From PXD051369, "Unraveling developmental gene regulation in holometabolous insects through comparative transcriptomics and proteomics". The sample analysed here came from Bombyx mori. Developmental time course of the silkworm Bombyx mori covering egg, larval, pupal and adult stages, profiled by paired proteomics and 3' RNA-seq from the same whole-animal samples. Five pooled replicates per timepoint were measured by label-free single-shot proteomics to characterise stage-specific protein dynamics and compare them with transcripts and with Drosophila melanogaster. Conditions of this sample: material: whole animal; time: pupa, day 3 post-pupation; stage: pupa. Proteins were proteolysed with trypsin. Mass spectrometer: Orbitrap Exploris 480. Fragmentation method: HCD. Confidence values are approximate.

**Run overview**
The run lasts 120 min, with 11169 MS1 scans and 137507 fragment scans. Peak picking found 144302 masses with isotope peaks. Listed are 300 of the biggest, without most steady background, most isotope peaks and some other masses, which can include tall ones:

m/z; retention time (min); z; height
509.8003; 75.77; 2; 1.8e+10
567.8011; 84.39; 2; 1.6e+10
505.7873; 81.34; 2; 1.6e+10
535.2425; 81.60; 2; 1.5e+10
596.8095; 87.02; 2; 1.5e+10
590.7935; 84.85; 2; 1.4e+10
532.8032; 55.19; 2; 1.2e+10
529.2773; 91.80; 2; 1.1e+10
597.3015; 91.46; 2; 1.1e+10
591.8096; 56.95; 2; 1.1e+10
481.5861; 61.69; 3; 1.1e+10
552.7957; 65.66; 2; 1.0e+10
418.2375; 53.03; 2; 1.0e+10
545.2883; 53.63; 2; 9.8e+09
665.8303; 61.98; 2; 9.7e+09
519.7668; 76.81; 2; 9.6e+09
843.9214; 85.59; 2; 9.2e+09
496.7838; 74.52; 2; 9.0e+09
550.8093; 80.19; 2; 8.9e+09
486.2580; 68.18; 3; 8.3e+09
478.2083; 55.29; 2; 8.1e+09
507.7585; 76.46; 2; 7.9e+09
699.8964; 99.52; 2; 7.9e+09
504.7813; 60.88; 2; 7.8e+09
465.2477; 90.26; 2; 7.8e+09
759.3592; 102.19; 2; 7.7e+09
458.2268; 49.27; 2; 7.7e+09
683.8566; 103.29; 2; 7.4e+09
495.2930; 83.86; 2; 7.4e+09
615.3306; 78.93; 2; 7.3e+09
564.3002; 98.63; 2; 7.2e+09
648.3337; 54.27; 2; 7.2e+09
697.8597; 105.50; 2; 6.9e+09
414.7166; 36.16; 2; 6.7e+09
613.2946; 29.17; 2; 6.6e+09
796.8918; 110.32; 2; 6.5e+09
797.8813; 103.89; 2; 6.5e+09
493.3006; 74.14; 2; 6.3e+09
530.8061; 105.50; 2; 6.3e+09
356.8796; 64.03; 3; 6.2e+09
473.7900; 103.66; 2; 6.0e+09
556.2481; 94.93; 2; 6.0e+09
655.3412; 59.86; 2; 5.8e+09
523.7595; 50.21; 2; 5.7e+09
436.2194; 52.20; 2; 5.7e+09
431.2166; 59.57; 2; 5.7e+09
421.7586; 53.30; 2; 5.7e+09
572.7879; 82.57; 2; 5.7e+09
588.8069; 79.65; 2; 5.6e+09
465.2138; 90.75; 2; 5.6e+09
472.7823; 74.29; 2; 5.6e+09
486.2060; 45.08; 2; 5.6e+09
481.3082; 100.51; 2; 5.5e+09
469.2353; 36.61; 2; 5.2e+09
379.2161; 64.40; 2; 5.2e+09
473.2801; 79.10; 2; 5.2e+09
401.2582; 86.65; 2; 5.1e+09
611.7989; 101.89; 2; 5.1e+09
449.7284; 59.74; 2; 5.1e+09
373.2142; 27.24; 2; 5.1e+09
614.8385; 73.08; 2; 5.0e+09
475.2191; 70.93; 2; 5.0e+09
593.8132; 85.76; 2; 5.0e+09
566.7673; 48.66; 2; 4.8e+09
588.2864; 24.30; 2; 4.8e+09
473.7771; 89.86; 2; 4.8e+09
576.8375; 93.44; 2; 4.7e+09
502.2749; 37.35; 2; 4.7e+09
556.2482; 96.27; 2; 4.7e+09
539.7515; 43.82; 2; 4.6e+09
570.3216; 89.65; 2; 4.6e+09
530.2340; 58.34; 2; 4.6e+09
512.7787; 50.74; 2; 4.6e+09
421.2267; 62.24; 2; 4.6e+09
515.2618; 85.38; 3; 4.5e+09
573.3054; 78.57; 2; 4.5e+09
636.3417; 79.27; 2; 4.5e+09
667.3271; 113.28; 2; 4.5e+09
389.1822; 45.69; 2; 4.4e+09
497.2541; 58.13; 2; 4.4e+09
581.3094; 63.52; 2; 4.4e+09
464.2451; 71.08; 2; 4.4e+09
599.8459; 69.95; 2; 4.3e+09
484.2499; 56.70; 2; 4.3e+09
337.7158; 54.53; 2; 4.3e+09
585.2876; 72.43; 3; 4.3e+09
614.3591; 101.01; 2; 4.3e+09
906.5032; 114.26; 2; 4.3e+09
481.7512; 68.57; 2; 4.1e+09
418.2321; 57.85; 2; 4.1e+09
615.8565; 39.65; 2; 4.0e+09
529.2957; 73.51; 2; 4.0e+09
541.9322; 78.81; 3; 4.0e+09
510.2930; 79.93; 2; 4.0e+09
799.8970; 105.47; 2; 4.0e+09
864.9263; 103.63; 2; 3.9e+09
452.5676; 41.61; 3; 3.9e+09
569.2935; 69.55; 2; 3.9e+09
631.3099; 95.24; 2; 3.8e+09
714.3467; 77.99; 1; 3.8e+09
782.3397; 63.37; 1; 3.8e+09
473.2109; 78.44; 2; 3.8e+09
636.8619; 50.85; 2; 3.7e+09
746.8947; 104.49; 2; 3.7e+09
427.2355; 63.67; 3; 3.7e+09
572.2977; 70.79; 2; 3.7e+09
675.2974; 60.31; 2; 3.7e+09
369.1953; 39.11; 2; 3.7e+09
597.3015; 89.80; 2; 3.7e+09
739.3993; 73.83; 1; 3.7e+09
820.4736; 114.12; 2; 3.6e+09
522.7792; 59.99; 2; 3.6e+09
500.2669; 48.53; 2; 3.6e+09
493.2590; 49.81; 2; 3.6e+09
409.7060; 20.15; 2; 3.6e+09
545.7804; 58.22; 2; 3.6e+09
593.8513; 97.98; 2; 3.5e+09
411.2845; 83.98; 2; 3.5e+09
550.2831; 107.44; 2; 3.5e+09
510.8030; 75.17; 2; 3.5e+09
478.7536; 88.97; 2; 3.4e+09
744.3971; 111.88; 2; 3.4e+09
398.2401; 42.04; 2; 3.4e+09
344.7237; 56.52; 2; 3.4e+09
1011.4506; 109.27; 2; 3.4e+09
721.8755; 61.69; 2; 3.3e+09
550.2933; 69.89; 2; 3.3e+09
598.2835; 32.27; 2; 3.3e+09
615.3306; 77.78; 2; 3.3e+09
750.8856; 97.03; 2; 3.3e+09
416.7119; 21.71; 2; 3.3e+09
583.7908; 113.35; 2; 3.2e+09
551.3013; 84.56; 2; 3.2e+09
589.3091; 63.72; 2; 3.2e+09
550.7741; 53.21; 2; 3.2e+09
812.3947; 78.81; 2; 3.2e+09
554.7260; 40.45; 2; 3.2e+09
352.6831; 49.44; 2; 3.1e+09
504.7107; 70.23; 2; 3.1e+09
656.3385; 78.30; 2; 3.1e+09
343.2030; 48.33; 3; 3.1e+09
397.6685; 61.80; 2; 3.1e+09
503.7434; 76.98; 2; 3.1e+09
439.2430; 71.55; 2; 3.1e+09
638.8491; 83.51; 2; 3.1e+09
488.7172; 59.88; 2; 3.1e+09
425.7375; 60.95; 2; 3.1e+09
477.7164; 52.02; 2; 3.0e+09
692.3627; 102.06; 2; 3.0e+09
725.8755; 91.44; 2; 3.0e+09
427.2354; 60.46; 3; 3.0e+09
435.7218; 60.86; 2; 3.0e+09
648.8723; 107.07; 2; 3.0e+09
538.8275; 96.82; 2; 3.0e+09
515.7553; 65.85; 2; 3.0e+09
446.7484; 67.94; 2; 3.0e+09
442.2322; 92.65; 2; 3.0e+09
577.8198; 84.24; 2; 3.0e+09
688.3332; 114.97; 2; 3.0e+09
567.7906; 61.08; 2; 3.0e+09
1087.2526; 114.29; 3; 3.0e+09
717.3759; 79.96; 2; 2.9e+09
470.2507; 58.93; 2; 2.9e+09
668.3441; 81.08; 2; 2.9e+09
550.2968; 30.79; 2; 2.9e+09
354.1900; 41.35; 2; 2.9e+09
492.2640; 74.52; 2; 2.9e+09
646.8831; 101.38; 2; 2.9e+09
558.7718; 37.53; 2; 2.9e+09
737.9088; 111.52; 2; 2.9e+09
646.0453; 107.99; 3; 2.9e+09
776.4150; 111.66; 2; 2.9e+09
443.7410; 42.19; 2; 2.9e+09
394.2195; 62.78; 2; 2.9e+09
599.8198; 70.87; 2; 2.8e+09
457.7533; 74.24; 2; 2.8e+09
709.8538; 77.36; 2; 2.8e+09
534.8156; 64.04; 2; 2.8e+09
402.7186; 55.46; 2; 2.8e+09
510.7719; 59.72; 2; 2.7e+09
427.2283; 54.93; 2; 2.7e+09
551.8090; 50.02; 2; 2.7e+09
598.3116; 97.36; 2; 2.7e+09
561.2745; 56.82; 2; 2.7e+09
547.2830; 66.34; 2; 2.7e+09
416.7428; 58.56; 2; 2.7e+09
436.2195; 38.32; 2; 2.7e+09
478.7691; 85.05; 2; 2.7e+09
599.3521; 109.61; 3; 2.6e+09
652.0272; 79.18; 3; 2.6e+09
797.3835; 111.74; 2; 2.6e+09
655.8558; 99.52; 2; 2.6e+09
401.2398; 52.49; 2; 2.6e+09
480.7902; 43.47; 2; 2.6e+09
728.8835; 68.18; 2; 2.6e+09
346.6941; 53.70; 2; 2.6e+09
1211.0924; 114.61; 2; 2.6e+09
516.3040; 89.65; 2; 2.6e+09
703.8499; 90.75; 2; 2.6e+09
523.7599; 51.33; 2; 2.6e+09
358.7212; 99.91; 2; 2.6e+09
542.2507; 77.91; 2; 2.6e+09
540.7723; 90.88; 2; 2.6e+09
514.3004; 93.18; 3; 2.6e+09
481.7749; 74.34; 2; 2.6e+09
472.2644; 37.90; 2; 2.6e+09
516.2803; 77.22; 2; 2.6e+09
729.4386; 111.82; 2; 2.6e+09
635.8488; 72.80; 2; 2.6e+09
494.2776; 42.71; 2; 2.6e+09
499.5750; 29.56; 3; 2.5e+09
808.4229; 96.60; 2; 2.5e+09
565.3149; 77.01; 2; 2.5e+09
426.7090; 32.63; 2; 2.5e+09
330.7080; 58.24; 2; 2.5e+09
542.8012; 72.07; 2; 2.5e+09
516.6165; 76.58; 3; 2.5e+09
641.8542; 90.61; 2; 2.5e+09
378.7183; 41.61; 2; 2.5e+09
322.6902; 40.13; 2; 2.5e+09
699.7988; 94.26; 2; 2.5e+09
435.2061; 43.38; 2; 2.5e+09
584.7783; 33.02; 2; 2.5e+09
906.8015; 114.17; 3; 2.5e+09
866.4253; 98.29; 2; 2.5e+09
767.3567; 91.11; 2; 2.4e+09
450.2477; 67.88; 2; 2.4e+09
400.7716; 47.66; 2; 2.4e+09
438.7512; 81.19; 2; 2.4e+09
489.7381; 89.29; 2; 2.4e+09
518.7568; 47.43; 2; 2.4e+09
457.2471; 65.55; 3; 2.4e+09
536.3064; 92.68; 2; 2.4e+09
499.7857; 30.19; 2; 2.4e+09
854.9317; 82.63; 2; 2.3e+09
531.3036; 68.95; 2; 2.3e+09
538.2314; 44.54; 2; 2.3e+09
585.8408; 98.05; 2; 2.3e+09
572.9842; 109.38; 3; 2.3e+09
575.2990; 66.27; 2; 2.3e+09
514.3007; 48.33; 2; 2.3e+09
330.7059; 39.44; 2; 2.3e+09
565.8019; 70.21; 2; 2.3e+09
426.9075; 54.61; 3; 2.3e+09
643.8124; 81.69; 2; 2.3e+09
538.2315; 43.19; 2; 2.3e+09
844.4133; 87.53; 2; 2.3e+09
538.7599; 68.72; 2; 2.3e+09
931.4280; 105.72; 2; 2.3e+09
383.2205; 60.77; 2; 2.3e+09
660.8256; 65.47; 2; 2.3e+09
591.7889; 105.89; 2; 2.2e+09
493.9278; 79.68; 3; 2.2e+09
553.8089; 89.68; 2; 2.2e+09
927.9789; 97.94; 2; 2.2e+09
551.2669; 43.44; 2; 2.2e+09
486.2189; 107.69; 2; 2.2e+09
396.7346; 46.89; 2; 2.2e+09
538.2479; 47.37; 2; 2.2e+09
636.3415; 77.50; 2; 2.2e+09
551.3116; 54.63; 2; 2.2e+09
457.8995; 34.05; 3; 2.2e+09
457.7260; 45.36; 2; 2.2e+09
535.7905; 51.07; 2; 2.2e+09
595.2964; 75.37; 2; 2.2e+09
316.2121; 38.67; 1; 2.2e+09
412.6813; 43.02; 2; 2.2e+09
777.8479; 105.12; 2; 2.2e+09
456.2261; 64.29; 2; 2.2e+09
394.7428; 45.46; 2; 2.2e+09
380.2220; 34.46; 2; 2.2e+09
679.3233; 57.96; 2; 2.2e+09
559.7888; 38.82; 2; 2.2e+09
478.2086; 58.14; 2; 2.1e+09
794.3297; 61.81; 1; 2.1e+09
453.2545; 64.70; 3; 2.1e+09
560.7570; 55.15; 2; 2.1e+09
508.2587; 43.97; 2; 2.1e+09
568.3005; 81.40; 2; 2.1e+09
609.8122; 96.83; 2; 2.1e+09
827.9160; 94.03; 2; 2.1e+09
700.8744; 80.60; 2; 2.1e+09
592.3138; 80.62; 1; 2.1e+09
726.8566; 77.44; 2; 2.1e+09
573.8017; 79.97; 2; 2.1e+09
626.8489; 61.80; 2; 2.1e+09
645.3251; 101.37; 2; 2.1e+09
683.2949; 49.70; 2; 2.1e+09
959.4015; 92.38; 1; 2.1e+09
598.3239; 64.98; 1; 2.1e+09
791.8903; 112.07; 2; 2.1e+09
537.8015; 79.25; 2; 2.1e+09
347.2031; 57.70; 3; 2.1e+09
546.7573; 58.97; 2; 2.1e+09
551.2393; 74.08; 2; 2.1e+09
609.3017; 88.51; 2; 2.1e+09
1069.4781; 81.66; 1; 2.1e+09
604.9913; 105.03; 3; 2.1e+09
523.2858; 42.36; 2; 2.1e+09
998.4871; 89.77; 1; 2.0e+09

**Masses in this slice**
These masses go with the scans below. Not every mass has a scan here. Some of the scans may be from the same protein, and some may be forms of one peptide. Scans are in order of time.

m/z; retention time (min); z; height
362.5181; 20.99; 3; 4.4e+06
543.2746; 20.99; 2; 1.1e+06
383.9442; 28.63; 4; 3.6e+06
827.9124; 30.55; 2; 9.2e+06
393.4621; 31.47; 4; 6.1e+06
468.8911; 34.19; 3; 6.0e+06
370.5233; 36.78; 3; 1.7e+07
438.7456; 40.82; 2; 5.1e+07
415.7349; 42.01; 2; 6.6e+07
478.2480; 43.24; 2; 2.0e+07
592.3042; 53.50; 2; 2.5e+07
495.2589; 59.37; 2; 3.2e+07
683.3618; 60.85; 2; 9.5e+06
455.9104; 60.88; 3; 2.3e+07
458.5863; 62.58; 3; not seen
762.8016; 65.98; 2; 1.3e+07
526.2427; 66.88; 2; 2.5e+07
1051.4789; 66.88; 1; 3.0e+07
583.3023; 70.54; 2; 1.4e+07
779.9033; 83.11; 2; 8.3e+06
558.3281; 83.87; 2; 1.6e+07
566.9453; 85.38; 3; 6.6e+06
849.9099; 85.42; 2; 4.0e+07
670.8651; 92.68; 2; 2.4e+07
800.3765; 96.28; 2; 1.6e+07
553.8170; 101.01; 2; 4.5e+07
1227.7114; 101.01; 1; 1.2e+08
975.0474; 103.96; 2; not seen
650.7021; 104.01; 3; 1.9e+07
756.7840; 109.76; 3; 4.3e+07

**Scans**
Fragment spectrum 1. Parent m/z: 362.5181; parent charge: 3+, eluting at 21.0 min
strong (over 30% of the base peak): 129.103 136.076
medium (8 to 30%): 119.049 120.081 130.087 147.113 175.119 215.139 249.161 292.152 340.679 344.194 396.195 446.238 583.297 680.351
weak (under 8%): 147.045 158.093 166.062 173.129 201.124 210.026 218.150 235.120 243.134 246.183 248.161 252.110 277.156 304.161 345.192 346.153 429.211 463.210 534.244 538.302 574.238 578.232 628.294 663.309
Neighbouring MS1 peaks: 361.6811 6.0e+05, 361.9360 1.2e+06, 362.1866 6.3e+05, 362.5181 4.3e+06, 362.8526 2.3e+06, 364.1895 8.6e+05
Candidates:
* YIEPHNNAK: 99%
Assigned peaks:
m/z 129.103: y1-H2O+
m/z 130.087: y1-NH3+
m/z 136.076: imm. Y
m/z 147.113: y1+
m/z 201.124: y2-NH3+
m/z 215.139: internal-IE-CO
m/z 218.150: y2+
m/z 235.120: internal-PH
m/z 243.134: internal-IE
m/z 249.161: a2+
m/z 252.110: internal-HN
m/z 277.156: b2+
m/z 292.152: y5++
m/z 340.679: y6++
m/z 396.195: y7-H2O++
m/z 429.211: y4-NH3+
m/z 446.238: y4+
m/z 463.210: internal-PHNN
m/z 534.244: internal-PHNNA
m/z 583.297: y5+
m/z 680.351: y6+

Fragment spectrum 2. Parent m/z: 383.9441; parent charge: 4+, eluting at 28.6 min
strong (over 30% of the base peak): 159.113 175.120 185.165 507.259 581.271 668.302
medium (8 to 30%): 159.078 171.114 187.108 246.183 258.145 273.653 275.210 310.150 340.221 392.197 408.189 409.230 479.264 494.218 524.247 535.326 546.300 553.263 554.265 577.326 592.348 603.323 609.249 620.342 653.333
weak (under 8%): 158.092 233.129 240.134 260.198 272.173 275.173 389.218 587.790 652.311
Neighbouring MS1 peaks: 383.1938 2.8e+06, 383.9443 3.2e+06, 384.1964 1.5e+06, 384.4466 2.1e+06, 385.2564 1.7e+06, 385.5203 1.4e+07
Candidates:
* SVATHVDQC[Carbamidomethyl]PYKK: 90%
Assigned peaks:
m/z 159.113: a2+
m/z 187.108: b2+
m/z 240.134: b3-H2O+
m/z 258.145: b3+
m/z 275.210: y2+
m/z 310.150: internal-ATH
m/z 389.218: internal-PYK
m/z 392.197: y9+++
m/z 535.326: y4+
m/z 587.790: y9++

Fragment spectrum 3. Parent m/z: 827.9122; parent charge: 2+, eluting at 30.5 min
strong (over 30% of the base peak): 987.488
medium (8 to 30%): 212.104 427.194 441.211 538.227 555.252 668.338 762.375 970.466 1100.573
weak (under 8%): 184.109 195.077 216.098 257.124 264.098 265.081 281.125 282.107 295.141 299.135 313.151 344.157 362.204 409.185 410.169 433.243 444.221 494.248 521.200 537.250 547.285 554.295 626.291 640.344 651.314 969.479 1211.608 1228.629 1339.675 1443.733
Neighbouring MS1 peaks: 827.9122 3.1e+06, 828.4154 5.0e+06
Candidates:
* NPSQQIPQSQNASQK: 99%
Assigned peaks:
m/z 184.109: a2+
m/z 195.077: b2-NH3+
m/z 212.104: b2+
m/z 216.098: internal-SQ
m/z 257.124: internal-QQ
m/z 281.125: b3-H2O+
m/z 282.107: b3-NH3+
m/z 295.141: internal-PSQ-H2O
m/z 299.135: b3+
m/z 313.151: internal-PSQ
m/z 344.157: internal-SQQ
m/z 362.204: y3+
m/z 409.185: b4-H2O+
m/z 410.169: b4-NH3+
m/z 427.194: b4+
m/z 433.243: y4+
m/z 441.211: internal-PSQQ
m/z 494.248: y9++
m/z 538.227: b5-NH3+
m/z 547.285: y5+
m/z 554.295: internal-PSQQI
m/z 555.252: b5+
m/z 626.291: internal-PQSQNA
m/z 640.344: a6+
m/z 651.314: b6-NH3+
m/z 668.338: b6+
m/z 762.375: y7+
m/z 969.479: y9-H2O+
m/z 970.466: y9-NH3+
m/z 987.488: y9+
m/z 1100.573: y10+
m/z 1211.608: y11-NH3+
m/z 1228.629: y11+
m/z 1339.675: y12-NH3+
m/z 1443.733: y13+

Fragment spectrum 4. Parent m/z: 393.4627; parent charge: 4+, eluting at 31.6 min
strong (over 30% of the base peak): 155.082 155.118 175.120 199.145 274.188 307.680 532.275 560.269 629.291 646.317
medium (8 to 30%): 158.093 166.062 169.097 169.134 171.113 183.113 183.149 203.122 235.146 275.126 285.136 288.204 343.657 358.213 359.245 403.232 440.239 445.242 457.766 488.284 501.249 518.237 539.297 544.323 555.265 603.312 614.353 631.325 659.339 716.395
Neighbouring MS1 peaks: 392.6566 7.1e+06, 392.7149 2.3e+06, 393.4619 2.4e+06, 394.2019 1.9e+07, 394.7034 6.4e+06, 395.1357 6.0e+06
Candidates:
* FHHAKPHIDEALR: 99%
Assigned peaks:
m/z 158.093: y1-NH3+
m/z 175.120: y1+
m/z 285.136: b2+
m/z 288.204: y2+
m/z 359.245: y3+
m/z 488.284: y4+
m/z 603.312: y5+
m/z 716.395: y6+

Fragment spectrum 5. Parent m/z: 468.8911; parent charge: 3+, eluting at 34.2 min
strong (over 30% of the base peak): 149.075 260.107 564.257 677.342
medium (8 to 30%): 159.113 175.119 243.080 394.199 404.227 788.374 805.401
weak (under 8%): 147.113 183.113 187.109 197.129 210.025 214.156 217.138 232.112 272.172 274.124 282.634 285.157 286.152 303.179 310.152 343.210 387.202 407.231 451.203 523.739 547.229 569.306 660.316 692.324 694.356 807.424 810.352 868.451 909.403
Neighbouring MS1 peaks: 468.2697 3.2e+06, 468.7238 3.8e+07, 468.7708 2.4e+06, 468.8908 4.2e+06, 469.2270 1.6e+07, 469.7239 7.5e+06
Compared with scan 2, this peptide measures about 128.10 Da lighter. Recurring here: scan 2's b2+. Moved by the same mass, divided by the ion's charge: that scan's y2+ to 147.113 (y1+ here), y4+ to 407.231 (y3+ here), y9++ to 523.739 (y8++ here).
Candidates:
* SVATHVDQC[Carbamidomethyl]PYK: 90%
Assigned peaks:
m/z 147.113: y1+
m/z 159.113: a2+
m/z 187.109: b2+
m/z 407.231: y3+
m/z 523.739: y8++
m/z 692.324: b7-H2O+
m/z 810.352: y6+
m/z 909.403: y7+
Apparently also in the isolation window: MQIC[Carbamidomethyl]TQR (2+), giving y1+ 175.119, b2+ 260.107, y2+ 303.179, y3+ 404.227, y4+ 564.257, y5+ 677.342, y6+ 805.401

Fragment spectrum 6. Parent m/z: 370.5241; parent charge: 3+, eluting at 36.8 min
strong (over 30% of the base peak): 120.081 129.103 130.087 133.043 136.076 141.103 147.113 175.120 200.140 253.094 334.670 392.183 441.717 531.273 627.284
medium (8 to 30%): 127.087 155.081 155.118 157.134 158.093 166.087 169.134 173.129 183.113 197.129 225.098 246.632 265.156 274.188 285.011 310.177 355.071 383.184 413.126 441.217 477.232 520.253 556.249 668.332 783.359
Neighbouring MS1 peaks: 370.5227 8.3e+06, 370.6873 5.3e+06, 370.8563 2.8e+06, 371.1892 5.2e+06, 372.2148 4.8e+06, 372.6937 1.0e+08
Candidates:
* NLVDHC[Carbamidomethyl]PVR: 99%
Assigned peaks:
m/z 133.043: imm. C(cam)
m/z 158.093: y1-NH3+
m/z 175.120: y1+
m/z 200.140: a2+
m/z 274.188: y2+
m/z 310.177: b3-NH3+
m/z 334.670: y5++
m/z 392.183: y6++
m/z 413.126: internal-DHC[Carbamidomethyl]
m/z 441.717: y7++
m/z 531.273: y4+
m/z 668.332: y5+
m/z 783.359: y6+

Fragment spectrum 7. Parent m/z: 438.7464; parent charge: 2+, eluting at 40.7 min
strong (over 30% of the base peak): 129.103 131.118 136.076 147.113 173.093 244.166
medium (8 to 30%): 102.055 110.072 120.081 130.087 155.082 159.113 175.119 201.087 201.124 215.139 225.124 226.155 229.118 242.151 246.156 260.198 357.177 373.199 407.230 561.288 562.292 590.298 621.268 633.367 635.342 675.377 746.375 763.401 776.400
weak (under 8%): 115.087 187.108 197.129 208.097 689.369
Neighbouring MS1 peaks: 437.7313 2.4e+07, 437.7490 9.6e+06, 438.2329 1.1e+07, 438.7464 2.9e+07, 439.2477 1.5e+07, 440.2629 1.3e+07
Candidates:
* LQEVYPK: 90%
Assigned peaks:
m/z 102.055: imm. E
m/z 129.103: y1-H2O+
m/z 130.087: y1-NH3+
m/z 136.076: imm. Y
m/z 147.113: y1+
m/z 201.124: internal-EV-CO
m/z 225.124: b2-NH3+
m/z 226.155: y2-H2O+
m/z 229.118: internal-EV
m/z 242.151: b2+
m/z 244.166: y2+
m/z 357.177: internal-QEV
m/z 373.199: y6-H2O++
m/z 407.230: y3+
m/z 635.342: y5+
m/z 746.375: y6-NH3+
m/z 763.401: y6+

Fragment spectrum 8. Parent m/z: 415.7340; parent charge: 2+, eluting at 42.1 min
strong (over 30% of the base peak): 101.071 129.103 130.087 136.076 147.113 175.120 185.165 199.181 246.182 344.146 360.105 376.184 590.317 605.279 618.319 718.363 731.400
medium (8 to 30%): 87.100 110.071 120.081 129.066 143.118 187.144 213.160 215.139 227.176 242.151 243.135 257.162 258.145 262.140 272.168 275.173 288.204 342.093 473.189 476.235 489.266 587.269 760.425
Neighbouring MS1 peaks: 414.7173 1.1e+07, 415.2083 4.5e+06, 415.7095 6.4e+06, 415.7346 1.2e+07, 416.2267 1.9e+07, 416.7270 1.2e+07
Candidates:
* VLDDLQK: 80%
Assigned peaks:
m/z 101.071: imm. Q
m/z 129.103: y1-H2O+
m/z 130.087: y1-NH3+
m/z 147.113: y1+
m/z 185.165: a2+
m/z 213.160: b2+
m/z 243.135: y4-H2O++
m/z 257.162: y2-H2O+
m/z 258.145: y2-NH3+
m/z 275.173: y2+
m/z 344.146: internal-LDD
m/z 618.319: y5+
m/z 731.400: y6+

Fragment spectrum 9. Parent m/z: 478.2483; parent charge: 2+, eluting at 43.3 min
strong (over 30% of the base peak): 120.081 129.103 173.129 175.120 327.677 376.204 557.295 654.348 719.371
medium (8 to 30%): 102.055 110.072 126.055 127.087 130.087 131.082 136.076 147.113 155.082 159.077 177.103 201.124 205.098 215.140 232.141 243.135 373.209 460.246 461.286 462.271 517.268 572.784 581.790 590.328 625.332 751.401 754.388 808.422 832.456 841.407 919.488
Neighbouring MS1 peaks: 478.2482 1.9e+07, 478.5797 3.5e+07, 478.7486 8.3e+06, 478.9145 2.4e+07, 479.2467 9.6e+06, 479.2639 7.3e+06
Candidates:
* FGPPPSPEK: 99%
Assigned peaks:
m/z 102.055: imm. E
m/z 120.081: imm. F
m/z 127.087: internal-GP-CO
m/z 129.103: y1-H2O+
m/z 130.087: y1-NH3+
m/z 147.113: y1+
m/z 155.082: internal-GP
m/z 177.103: a2+
m/z 205.098: b2+
m/z 327.677: y6++
m/z 373.209: y3+
m/z 376.204: y7++
m/z 460.246: y4+
m/z 557.295: y5+
m/z 654.348: y6+
m/z 751.401: y7+
m/z 808.422: y8+

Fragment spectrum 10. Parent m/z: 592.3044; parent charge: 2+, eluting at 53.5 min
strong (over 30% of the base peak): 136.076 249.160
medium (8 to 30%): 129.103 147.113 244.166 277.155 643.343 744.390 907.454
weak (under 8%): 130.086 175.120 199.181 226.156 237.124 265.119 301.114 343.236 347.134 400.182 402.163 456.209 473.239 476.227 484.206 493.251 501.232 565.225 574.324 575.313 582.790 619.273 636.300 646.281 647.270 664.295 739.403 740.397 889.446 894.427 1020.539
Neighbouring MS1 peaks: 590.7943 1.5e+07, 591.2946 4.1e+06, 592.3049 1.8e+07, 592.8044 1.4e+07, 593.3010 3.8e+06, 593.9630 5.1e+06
Candidates:
* YLYTGNEVPK: 99%
Assigned peaks:
m/z 129.103: y1-H2O+
m/z 130.086: y1-NH3+
m/z 136.076: imm. Y
m/z 147.113: y1+
m/z 226.156: y2-H2O+
m/z 237.124: internal-YT-CO
m/z 244.166: y2+
m/z 249.160: a2+
m/z 265.119: internal-YT
m/z 277.155: b2+
m/z 301.114: internal-GNE
m/z 343.236: y3+
m/z 400.182: internal-GNEV
m/z 402.163: internal-TGNE
m/z 643.343: y6+
m/z 744.390: y7+
m/z 889.446: y8-H2O+
m/z 907.454: y8+
m/z 1020.539: y9+

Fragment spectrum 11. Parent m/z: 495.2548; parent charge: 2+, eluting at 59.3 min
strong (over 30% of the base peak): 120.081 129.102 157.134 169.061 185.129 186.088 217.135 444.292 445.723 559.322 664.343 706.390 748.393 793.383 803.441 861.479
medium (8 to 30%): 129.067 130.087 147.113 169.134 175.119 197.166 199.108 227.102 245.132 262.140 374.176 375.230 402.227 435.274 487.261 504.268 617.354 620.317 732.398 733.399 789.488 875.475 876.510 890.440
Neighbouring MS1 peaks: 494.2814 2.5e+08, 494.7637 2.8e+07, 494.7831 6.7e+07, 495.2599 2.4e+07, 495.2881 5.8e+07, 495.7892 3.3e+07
Candidates:
* VPENDFLR: 99%
Assigned peaks:
m/z 120.081: imm. F
m/z 169.134: a2+
m/z 175.119: y1+
m/z 435.274: y3+
m/z 445.723: y7++
m/z 664.343: y5+
m/z 793.383: y6+
m/z 890.440: y7+
Apparently also in the isolation window: KLMIELDK (2+), giving y1+ 147.113, y2+ 262.140, y4+ 504.268, y5+ 617.354, y6+ 748.393, y7+ 861.479

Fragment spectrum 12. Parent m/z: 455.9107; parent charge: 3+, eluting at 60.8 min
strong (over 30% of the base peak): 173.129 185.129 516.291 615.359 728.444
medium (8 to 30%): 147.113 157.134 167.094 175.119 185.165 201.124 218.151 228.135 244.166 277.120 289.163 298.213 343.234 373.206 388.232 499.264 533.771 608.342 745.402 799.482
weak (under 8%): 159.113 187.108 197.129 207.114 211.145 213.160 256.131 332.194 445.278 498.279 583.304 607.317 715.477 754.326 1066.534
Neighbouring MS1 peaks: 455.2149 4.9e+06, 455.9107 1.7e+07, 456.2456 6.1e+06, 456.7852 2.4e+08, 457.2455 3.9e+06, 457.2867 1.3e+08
Candidates:
* TVVSSFHYLNAK: 99%
Assigned peaks:
m/z 147.113: y1+
m/z 173.129: a2+
m/z 201.124: b2+
m/z 218.151: y2+
m/z 332.194: y3+
m/z 373.206: y6++
m/z 445.278: y4+
m/z 533.771: y9++
m/z 583.304: y10++
m/z 608.342: y5+
m/z 745.402: y6+
m/z 1066.534: y9+
Apparently also in the isolation window: LAIVQVGGR (2+), giving y1+ 175.119, b2+ 185.129, y3+ 289.163, b3+ 298.213, y4+ 388.232, y5+ 516.291, y6+ 615.359, y7+ 728.444, y8+ 799.482

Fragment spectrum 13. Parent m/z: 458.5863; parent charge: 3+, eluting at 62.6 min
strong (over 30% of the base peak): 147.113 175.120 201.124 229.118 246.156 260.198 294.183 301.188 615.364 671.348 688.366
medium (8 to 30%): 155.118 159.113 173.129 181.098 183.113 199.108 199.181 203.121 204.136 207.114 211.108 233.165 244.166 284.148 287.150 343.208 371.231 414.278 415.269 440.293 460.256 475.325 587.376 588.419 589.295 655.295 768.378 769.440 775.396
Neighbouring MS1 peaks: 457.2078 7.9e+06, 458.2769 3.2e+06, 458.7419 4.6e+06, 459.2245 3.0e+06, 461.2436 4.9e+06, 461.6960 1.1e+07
Candidates: not identified

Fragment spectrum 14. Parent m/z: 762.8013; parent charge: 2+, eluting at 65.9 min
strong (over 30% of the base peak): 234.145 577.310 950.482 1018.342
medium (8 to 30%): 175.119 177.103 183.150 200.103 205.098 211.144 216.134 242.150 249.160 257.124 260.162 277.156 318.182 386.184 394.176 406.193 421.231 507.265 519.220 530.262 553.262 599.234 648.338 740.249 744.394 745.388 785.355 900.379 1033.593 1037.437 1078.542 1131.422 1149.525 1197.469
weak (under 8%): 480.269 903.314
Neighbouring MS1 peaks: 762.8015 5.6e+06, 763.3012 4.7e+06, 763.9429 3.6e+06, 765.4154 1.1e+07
Candidates:
* C[Pyro-carbamidomethyl]AIC[Carbamidomethyl]HDYDLC[Carbamidomethyl]SK: 70%
Assigned peaks:
m/z 216.134: y2-H2O+
m/z 234.145: y2+
m/z 394.176: y3+
m/z 507.265: y4+
m/z 519.220: y8++
m/z 599.234: y9++
m/z 740.249: b6+
m/z 785.355: y6+
m/z 900.379: y7+
m/z 903.314: b7+
m/z 1018.342: b8+
m/z 1037.437: y8+
m/z 1131.422: b9+
m/z 1197.469: y9+

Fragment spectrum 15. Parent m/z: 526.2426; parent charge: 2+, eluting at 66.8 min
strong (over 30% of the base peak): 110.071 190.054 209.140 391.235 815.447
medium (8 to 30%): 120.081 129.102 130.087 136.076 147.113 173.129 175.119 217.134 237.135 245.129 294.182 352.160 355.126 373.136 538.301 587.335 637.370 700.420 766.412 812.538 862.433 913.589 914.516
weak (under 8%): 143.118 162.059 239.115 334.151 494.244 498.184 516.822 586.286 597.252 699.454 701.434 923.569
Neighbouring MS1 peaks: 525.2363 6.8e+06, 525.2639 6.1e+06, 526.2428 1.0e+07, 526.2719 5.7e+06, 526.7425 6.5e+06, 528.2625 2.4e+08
Candidates:
* [Acetyl]-M[Oxidation]EDQVPFK: 99%
Assigned peaks:
m/z 120.081: imm. F
m/z 129.102: y1-H2O+
m/z 130.087: y1-NH3+
m/z 147.113: y1+
m/z 162.059: a1+
m/z 190.054: b1+
m/z 294.182: y2+
m/z 355.126: internal-EDQ-H2O
m/z 373.136: internal-EDQ
m/z 391.235: y3+
m/z 494.244: precursor-CH4SO++
m/z 498.184: b4-CH4SO+
m/z 597.252: b5-CH4SO+
m/z 862.433: y7+

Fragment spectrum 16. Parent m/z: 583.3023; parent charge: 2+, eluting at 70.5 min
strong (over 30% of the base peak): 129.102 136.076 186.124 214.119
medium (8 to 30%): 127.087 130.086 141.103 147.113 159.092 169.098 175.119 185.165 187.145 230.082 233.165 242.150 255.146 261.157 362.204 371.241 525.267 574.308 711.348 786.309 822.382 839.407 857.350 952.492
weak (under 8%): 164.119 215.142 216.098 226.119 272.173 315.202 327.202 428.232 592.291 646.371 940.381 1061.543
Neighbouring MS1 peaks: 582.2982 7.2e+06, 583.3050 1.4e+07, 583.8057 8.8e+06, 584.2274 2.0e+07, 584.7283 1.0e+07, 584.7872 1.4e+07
Candidates:
* NVIQWYTNK: 99%
Assigned peaks:
m/z 129.102: y1-H2O+
m/z 130.086: y1-NH3+
m/z 136.076: imm. Y
m/z 147.113: y1+
m/z 159.092: imm. W
m/z 186.124: a2+
m/z 214.119: b2+
m/z 216.098: internal-TN
m/z 242.150: internal-IQ
m/z 261.157: y2+
m/z 327.202: b3+
m/z 362.204: y3+
m/z 428.232: internal-IQW
m/z 525.267: y4+
m/z 711.348: y5+
m/z 822.382: y6-NH3+
m/z 839.407: y6+
m/z 952.492: y7+

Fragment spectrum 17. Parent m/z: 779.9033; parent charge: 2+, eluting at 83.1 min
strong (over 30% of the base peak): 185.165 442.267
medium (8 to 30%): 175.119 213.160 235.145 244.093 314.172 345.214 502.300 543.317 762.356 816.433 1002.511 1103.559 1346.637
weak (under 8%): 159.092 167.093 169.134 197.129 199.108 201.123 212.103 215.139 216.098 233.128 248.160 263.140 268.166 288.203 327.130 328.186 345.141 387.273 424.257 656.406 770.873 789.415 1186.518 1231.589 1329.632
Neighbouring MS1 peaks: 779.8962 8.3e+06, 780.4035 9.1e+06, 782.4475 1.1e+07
Candidates:
* LVDQTWC[Carbamidomethyl]LTPPTK: 99%
Assigned peaks:
m/z 159.092: imm. W
m/z 185.165: a2+
m/z 197.129: internal-LT-H2O
m/z 199.108: internal-TP
m/z 213.160: b2+
m/z 215.139: internal-LT
m/z 216.098: internal-DQ-CO
m/z 244.093: internal-DQ
m/z 248.160: y2+
m/z 327.130: internal-DQT-H2O
m/z 328.186: b3+
m/z 345.141: internal-DQT
m/z 345.214: y3+
m/z 424.257: y4-H2O+
m/z 442.267: y4+
m/z 543.317: y5+
m/z 656.406: y6+
m/z 816.433: y7+
m/z 1002.511: y8+
m/z 1103.559: y9+
m/z 1329.632: y11-NH3+
m/z 1346.637: y11+

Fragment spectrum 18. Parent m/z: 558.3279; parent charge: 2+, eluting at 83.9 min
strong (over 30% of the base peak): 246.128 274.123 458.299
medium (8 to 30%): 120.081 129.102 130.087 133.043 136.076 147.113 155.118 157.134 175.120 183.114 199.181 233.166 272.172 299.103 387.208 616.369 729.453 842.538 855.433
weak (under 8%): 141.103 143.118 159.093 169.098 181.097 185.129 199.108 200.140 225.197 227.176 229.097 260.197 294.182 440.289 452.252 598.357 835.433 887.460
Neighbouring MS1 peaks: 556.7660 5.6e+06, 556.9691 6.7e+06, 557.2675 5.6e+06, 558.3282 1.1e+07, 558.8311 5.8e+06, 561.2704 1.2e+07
Candidates:
* C[Carbamidomethyl]LLLGTPTIK: 99%
Assigned peaks:
m/z 129.102: y1-H2O+
m/z 130.087: y1-NH3+
m/z 133.043: a1+
m/z 147.113: y1+
m/z 181.097: internal-TP-H2O
m/z 199.108: internal-TP
m/z 199.181: internal-LL-CO
m/z 227.176: internal-LL
m/z 246.128: a2+
m/z 260.197: y2+
m/z 274.123: b2+
m/z 387.208: b3+
m/z 440.289: y4-H2O+
m/z 458.299: y4+
m/z 598.357: y6-H2O+
m/z 616.369: y6+
m/z 729.453: y7+
m/z 842.538: y8+

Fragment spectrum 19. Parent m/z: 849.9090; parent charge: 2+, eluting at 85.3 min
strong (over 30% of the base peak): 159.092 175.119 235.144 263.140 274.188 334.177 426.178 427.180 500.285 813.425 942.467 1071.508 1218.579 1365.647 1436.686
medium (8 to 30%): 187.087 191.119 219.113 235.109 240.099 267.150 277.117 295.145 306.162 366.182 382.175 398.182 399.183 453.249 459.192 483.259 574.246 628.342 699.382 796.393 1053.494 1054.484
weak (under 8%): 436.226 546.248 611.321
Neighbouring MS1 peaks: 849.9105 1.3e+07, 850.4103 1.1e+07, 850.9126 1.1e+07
Candidates:
* VYAFFEENAQPEVR: 99%
Assigned peaks:
m/z 175.119: y1+
m/z 191.119: internal-AF-CO
m/z 219.113: internal-AF
m/z 235.109: internal-YA
m/z 235.144: a2+
m/z 263.140: b2+
m/z 267.150: internal-FF-CO
m/z 274.188: y2+
m/z 277.117: internal-FE
m/z 295.145: internal-FF
m/z 334.177: b3+
m/z 366.182: internal-AFF
m/z 382.175: internal-YAF
m/z 483.259: y4-NH3+
m/z 500.285: y4+
m/z 611.321: y5-NH3+
m/z 628.342: y5+
m/z 699.382: y6+
m/z 796.393: y7-NH3+
m/z 813.425: y7+
m/z 942.467: y8+
m/z 1053.494: y9-H2O+
m/z 1054.484: y9-NH3+
m/z 1071.508: y9+
m/z 1218.579: y10+
m/z 1365.647: y11+
m/z 1436.686: y12+

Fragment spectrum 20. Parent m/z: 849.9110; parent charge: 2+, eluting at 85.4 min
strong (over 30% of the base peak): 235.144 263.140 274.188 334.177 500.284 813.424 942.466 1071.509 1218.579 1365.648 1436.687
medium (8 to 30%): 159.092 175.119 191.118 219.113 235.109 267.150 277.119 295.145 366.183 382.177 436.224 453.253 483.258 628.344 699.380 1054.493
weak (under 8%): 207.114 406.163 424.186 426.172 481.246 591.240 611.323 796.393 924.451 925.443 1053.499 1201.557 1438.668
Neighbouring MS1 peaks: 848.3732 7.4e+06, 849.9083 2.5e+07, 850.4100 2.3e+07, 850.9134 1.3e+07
Same precursor as scan 19 and at about the same time. Shared peaks include scan 19's y5+, y6+, y7+, y8+, y9+, y10+, y11+ and y12+.
Candidates:
* VYAFFEENAQPEVR: 99%
Assigned peaks:
m/z 175.119: y1+
m/z 191.118: internal-AF-CO
m/z 207.114: internal-YA-CO
m/z 219.113: internal-AF
m/z 235.109: internal-YA
m/z 235.144: a2+
m/z 263.140: b2+
m/z 267.150: internal-FF-CO
m/z 274.188: y2+
m/z 277.119: internal-FE
m/z 295.145: internal-FF
m/z 334.177: b3+
m/z 366.183: internal-AFF
m/z 382.177: internal-YAF
m/z 406.163: internal-FEE
m/z 424.186: internal-FFE
m/z 453.253: a4+
m/z 481.246: b4+
m/z 483.258: y4-NH3+
m/z 500.284: y4+
m/z 611.323: y5-NH3+
m/z 628.344: y5+
m/z 699.380: y6+
m/z 796.393: y7-NH3+
m/z 813.424: y7+
m/z 924.451: y8-H2O+
m/z 925.443: y8-NH3+
m/z 942.466: y8+
m/z 1053.499: y9-H2O+
m/z 1054.493: y9-NH3+
m/z 1071.509: y9+
m/z 1201.557: y10-NH3+
m/z 1218.579: y10+
m/z 1365.648: y11+
m/z 1436.687: y12+

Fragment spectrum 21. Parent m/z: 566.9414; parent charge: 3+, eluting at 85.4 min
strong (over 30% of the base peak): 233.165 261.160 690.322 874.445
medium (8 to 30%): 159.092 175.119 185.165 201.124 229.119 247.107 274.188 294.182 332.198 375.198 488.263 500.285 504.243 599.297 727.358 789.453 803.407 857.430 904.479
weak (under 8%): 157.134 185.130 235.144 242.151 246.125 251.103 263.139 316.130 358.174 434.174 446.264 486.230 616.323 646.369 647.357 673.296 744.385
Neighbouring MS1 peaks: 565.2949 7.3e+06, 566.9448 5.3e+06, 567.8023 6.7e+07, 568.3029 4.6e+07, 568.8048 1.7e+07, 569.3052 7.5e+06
Same neutral mass as scan 19, at another charge and at about the same time. Shared peaks include that scan's b2+, y1+, y2+ and y4+.
Candidates:
* VYAFFEENAQPEVR: 90%
Assigned peaks:
m/z 175.119: y1+
m/z 235.144: a2+
m/z 263.139: b2+
m/z 274.188: y2+
m/z 500.285: y4+
Apparently also in the isolation window: FIALWENNK (2+), giving b2+ 261.160, b3+ 332.198, y3+ 375.198, y4+ 504.243, y5+ 690.322, y6+ 803.407, b7+ 874.445

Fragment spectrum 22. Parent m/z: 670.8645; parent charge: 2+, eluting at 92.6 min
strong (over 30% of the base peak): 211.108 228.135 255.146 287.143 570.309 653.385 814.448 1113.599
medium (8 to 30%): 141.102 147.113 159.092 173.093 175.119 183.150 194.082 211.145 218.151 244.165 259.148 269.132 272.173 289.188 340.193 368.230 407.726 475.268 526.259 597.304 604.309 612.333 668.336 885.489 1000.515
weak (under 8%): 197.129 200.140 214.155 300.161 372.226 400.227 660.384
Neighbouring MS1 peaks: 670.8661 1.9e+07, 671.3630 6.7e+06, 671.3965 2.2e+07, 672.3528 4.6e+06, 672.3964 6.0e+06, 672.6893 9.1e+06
Candidates:
* VQLDAPIEWAAK: 99%
Assigned peaks:
m/z 147.113: y1+
m/z 159.092: imm. W
m/z 183.150: internal-PI-CO
m/z 200.140: a2+
m/z 211.108: b2-NH3+
m/z 211.145: internal-PI
m/z 218.151: y2+
m/z 228.135: b2+
m/z 289.188: y3+
m/z 407.726: y7++
m/z 475.268: y4+
m/z 597.304: internal-PIEWA
m/z 604.309: y5+
m/z 612.333: y11-H2O++
m/z 814.448: y7+
m/z 885.489: y8+
m/z 1000.515: y9+
m/z 1113.599: y10+

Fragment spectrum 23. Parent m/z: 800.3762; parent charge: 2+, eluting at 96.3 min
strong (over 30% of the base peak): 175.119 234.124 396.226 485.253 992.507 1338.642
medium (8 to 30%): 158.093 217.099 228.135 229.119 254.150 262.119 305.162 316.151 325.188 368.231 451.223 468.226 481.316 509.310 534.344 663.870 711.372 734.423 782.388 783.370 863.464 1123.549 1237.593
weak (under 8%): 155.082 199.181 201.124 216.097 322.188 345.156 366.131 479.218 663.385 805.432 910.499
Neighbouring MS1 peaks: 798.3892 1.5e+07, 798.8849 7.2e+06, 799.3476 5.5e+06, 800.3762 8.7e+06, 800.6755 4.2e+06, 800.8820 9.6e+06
Candidates:
* NFTNMEEAEFVLR: 99%
Assigned peaks:
m/z 158.093: y1-NH3+
m/z 175.119: y1+
m/z 234.124: a2+
m/z 262.119: b2+
m/z 345.156: b3-H2O+
m/z 534.344: y4+
m/z 663.385: y5+
m/z 734.423: y6+
m/z 863.464: y7+
m/z 992.507: y8+
m/z 1123.549: y9+
m/z 1237.593: y10+
m/z 1338.642: y11+

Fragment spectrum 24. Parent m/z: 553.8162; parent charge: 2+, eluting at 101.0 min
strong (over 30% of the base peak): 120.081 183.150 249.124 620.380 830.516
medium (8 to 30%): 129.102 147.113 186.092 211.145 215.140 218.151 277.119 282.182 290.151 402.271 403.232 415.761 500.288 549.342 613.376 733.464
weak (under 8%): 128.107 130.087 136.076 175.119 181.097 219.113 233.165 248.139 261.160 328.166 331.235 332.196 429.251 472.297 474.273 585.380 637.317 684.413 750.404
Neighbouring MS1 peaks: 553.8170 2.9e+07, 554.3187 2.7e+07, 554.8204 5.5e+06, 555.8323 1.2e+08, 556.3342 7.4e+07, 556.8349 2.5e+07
Candidates:
* FEPIAFALAK: 99%
Assigned peaks:
m/z 120.081: imm. F
m/z 129.102: y1-H2O+
m/z 130.087: y1-NH3+
m/z 147.113: y1+
m/z 183.150: internal-PI-CO
m/z 211.145: internal-PI
m/z 218.151: y2+
m/z 219.113: internal-AF
m/z 249.124: a2+
m/z 277.119: b2+
m/z 282.182: internal-PIA
m/z 290.151: internal-AFA
m/z 331.235: y3+
m/z 332.196: internal-IAF
m/z 402.271: y4+
m/z 415.761: y8++
m/z 429.251: internal-PIAF
m/z 500.288: internal-PIAFA
m/z 549.342: y5+
m/z 613.376: internal-PIAFAL
m/z 620.380: y6+
m/z 733.464: y7+
m/z 830.516: y8+

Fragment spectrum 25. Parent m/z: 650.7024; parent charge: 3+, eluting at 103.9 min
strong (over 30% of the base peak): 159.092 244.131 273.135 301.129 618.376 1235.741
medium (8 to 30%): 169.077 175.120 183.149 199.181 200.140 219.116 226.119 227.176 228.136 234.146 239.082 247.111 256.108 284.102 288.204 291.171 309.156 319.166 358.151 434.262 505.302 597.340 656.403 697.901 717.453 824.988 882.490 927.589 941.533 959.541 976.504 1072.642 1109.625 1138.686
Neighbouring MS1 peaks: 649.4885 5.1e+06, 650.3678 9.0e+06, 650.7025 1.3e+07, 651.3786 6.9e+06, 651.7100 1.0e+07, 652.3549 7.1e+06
Candidates:
* NWGIDKPPNPLVLASLSK selected as M+1: 99%
Assigned peaks:
m/z 159.092: imm. W
m/z 234.146: y2+
m/z 244.131: internal-DK
m/z 273.135: a2+
m/z 284.102: b2-NH3+
m/z 301.129: b2+
m/z 309.156: internal-PPN
m/z 358.151: b3+
m/z 434.262: y4+
m/z 505.302: y5+
m/z 717.453: y7+
m/z 824.988: y16++
m/z 927.589: y9+
m/z 1138.686: y11+
m/z 1235.741: y12+

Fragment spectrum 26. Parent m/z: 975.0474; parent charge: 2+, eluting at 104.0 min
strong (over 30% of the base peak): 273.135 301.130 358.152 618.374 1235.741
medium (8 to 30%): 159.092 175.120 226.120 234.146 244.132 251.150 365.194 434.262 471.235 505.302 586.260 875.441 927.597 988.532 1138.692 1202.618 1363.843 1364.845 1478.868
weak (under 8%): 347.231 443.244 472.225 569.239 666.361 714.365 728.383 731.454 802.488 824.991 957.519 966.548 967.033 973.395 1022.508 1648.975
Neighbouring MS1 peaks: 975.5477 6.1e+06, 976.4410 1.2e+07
Candidates:
* NWGIDKPPNPLVLASLSK: 99%
Assigned peaks:
m/z 159.092: imm. W
m/z 234.146: y2+
m/z 244.132: internal-DK
m/z 273.135: a2+
m/z 301.130: b2+
m/z 347.231: y3+
m/z 358.152: b3+
m/z 434.262: y4+
m/z 443.244: a4+
m/z 471.235: b4+
m/z 472.225: internal-WGID
m/z 505.302: y5+
m/z 569.239: b5-NH3+
m/z 586.260: b5+
m/z 618.374: y6+
m/z 666.361: b12++
m/z 714.365: b6+
m/z 824.991: y16++
m/z 927.597: y9+
m/z 966.548: precursor-NH3++
m/z 1022.508: b9+
m/z 1138.692: y11+
m/z 1235.741: y12+
m/z 1363.843: y13+
m/z 1364.845: y13+ 13C
m/z 1478.868: y14+
m/z 1648.975: y16+

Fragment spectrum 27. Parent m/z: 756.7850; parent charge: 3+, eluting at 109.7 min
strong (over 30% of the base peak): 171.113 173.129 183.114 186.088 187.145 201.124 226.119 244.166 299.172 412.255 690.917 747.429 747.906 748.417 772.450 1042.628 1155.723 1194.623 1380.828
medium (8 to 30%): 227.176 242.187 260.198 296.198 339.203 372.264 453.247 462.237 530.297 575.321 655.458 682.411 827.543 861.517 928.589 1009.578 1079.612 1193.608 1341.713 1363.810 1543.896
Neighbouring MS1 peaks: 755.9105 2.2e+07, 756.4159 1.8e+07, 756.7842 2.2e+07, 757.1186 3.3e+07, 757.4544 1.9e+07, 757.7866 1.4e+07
Candidates:
* VTIGQLLYPQLNTATAVLKPK: 99%
Assigned peaks:
m/z 171.113: internal-IG
m/z 173.129: a2+
m/z 183.114: b2-H2O+
m/z 186.088: internal-GQ
m/z 201.124: b2+
m/z 226.119: internal-PQ
m/z 227.176: internal-LL
m/z 242.187: internal-LK
m/z 244.166: y2+
m/z 296.198: b3-H2O+
m/z 299.172: internal-IGQ
m/z 339.203: internal-PQL
m/z 372.264: y3+
m/z 412.255: internal-IGQL
m/z 453.247: internal-PQLN
m/z 655.458: y6+
m/z 682.411: y13-NH3++
m/z 690.917: y13++
m/z 772.450: y14++
m/z 827.543: y8+
m/z 928.589: y9+
m/z 1042.628: y10+
m/z 1155.723: y11+
m/z 1363.810: y13-NH3+
m/z 1380.828: y13+
m/z 1543.896: y14+

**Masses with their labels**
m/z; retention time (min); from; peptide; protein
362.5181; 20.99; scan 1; YIEPHNNAK; ZZ-type domain-containing protein (A0A8R2AUG6)
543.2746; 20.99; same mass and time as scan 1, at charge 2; YIEPHNNAK; ZZ-type domain-containing protein (A0A8R2AUG6)
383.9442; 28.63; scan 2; SVATHVDQC[Carbamidomethyl]PYKK; ZZ-type domain-containing protein (A0A8R2AUG6)
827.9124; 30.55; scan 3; NPSQQIPQSQNASQK; a variant or close relative of ZZ-type domain-containing protein (A0A8R2AUG6)
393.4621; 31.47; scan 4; FHHAKPHIDEALR; ZZ-type domain-containing protein (A0A8R2AUG6)
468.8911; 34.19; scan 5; SVATHVDQC[Carbamidomethyl]PYK; ZZ-type domain-containing protein (A0A8R2AUG6)
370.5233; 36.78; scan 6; NLVDHC[Carbamidomethyl]PVR; TROVE domain-containing protein (A0A8R1WIG7)
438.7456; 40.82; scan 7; LQEVYPK; ZZ-type domain-containing protein (A0A8R2AUG6)
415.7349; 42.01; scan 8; VLDDLQK (uncertain); ZZ-type domain-containing protein (A0A8R2AUG6), if the peptide is right
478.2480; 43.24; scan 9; FGPPPSPEK; TROVE domain-containing protein (A0A8R1WIG7)
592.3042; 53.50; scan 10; YLYTGNEVPK; TROVE domain-containing protein (A0A8R1WIG7)
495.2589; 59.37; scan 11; VPENDFLR; TROVE domain-containing protein (A0A8R1WIG7)
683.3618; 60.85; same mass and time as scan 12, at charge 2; TVVSSFHYLNAK; ZZ-type domain-containing protein (A0A8R2AUG6)
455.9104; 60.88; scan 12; TVVSSFHYLNAK; ZZ-type domain-containing protein (A0A8R2AUG6)
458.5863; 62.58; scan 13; unknown; -
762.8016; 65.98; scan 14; C[Pyro-carbamidomethyl]AIC[Carbamidomethyl]HDYDLC[Carbamidomethyl]SK (uncertain); ZZ-type domain-containing protein (A0A8R2AUG6), if the peptide is right
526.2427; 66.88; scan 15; [Acetyl]-M[Oxidation]EDQVPFK; ZZ-type domain-containing protein (A0A8R2AUG6)
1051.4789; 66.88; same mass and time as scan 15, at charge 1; [Acetyl]-M[Oxidation]EDQVPFK; ZZ-type domain-containing protein (A0A8R2AUG6)
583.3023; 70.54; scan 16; NVIQWYTNK; TROVE domain-containing protein (A0A8R1WIG7)
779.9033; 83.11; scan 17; LVDQTWC[Carbamidomethyl]LTPPTK; TROVE domain-containing protein (A0A8R1WIG7)
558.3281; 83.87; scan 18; C[Carbamidomethyl]LLLGTPTIK; TROVE domain-containing protein (A0A8R1WIG7)
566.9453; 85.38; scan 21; VYAFFEENAQPEVR; ZZ-type domain-containing protein (A0A8R2AUG6)
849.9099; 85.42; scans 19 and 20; VYAFFEENAQPEVR; ZZ-type domain-containing protein (A0A8R2AUG6)
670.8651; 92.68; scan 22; VQLDAPIEWAAK; TROVE domain-containing protein (A0A8R1WIG7)
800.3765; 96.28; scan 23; NFTNMEEAEFVLR; TROVE domain-containing protein (A0A8R1WIG7)
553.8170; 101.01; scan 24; FEPIAFALAK; TROVE domain-containing protein (A0A8R1WIG7)
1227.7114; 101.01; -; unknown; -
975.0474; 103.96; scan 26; NWGIDKPPNPLVLASLSK; TROVE domain-containing protein (A0A8R1WIG7)
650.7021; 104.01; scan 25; NWGIDKPPNPLVLASLSK selected as M+1; TROVE domain-containing protein (A0A8R1WIG7)
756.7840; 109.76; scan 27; VTIGQLLYPQLNTATAVLKPK; ZZ-type domain-containing protein (A0A8R2AUG6)

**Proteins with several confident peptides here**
- Scans 1, 2, 3, 4, 5, 7, 12, 15, 19, 20, 21 and 27: 10 peptides of ZZ-type domain-containing protein (101736823, A0A8R2AUG6) or of its close relatives. Scans 8 and 14 may belong here too.
- Scans 6, 9, 10, 11, 16, 17, 18, 22, 23, 24, 25 and 26: 11 peptides of TROVE domain-containing protein (A0A8R1WIG7). These scans cover residues 19-28, 77-96, 134-142, 173-180, 362-392, 494-506, 513-524 and 559-576 of its 635 residues.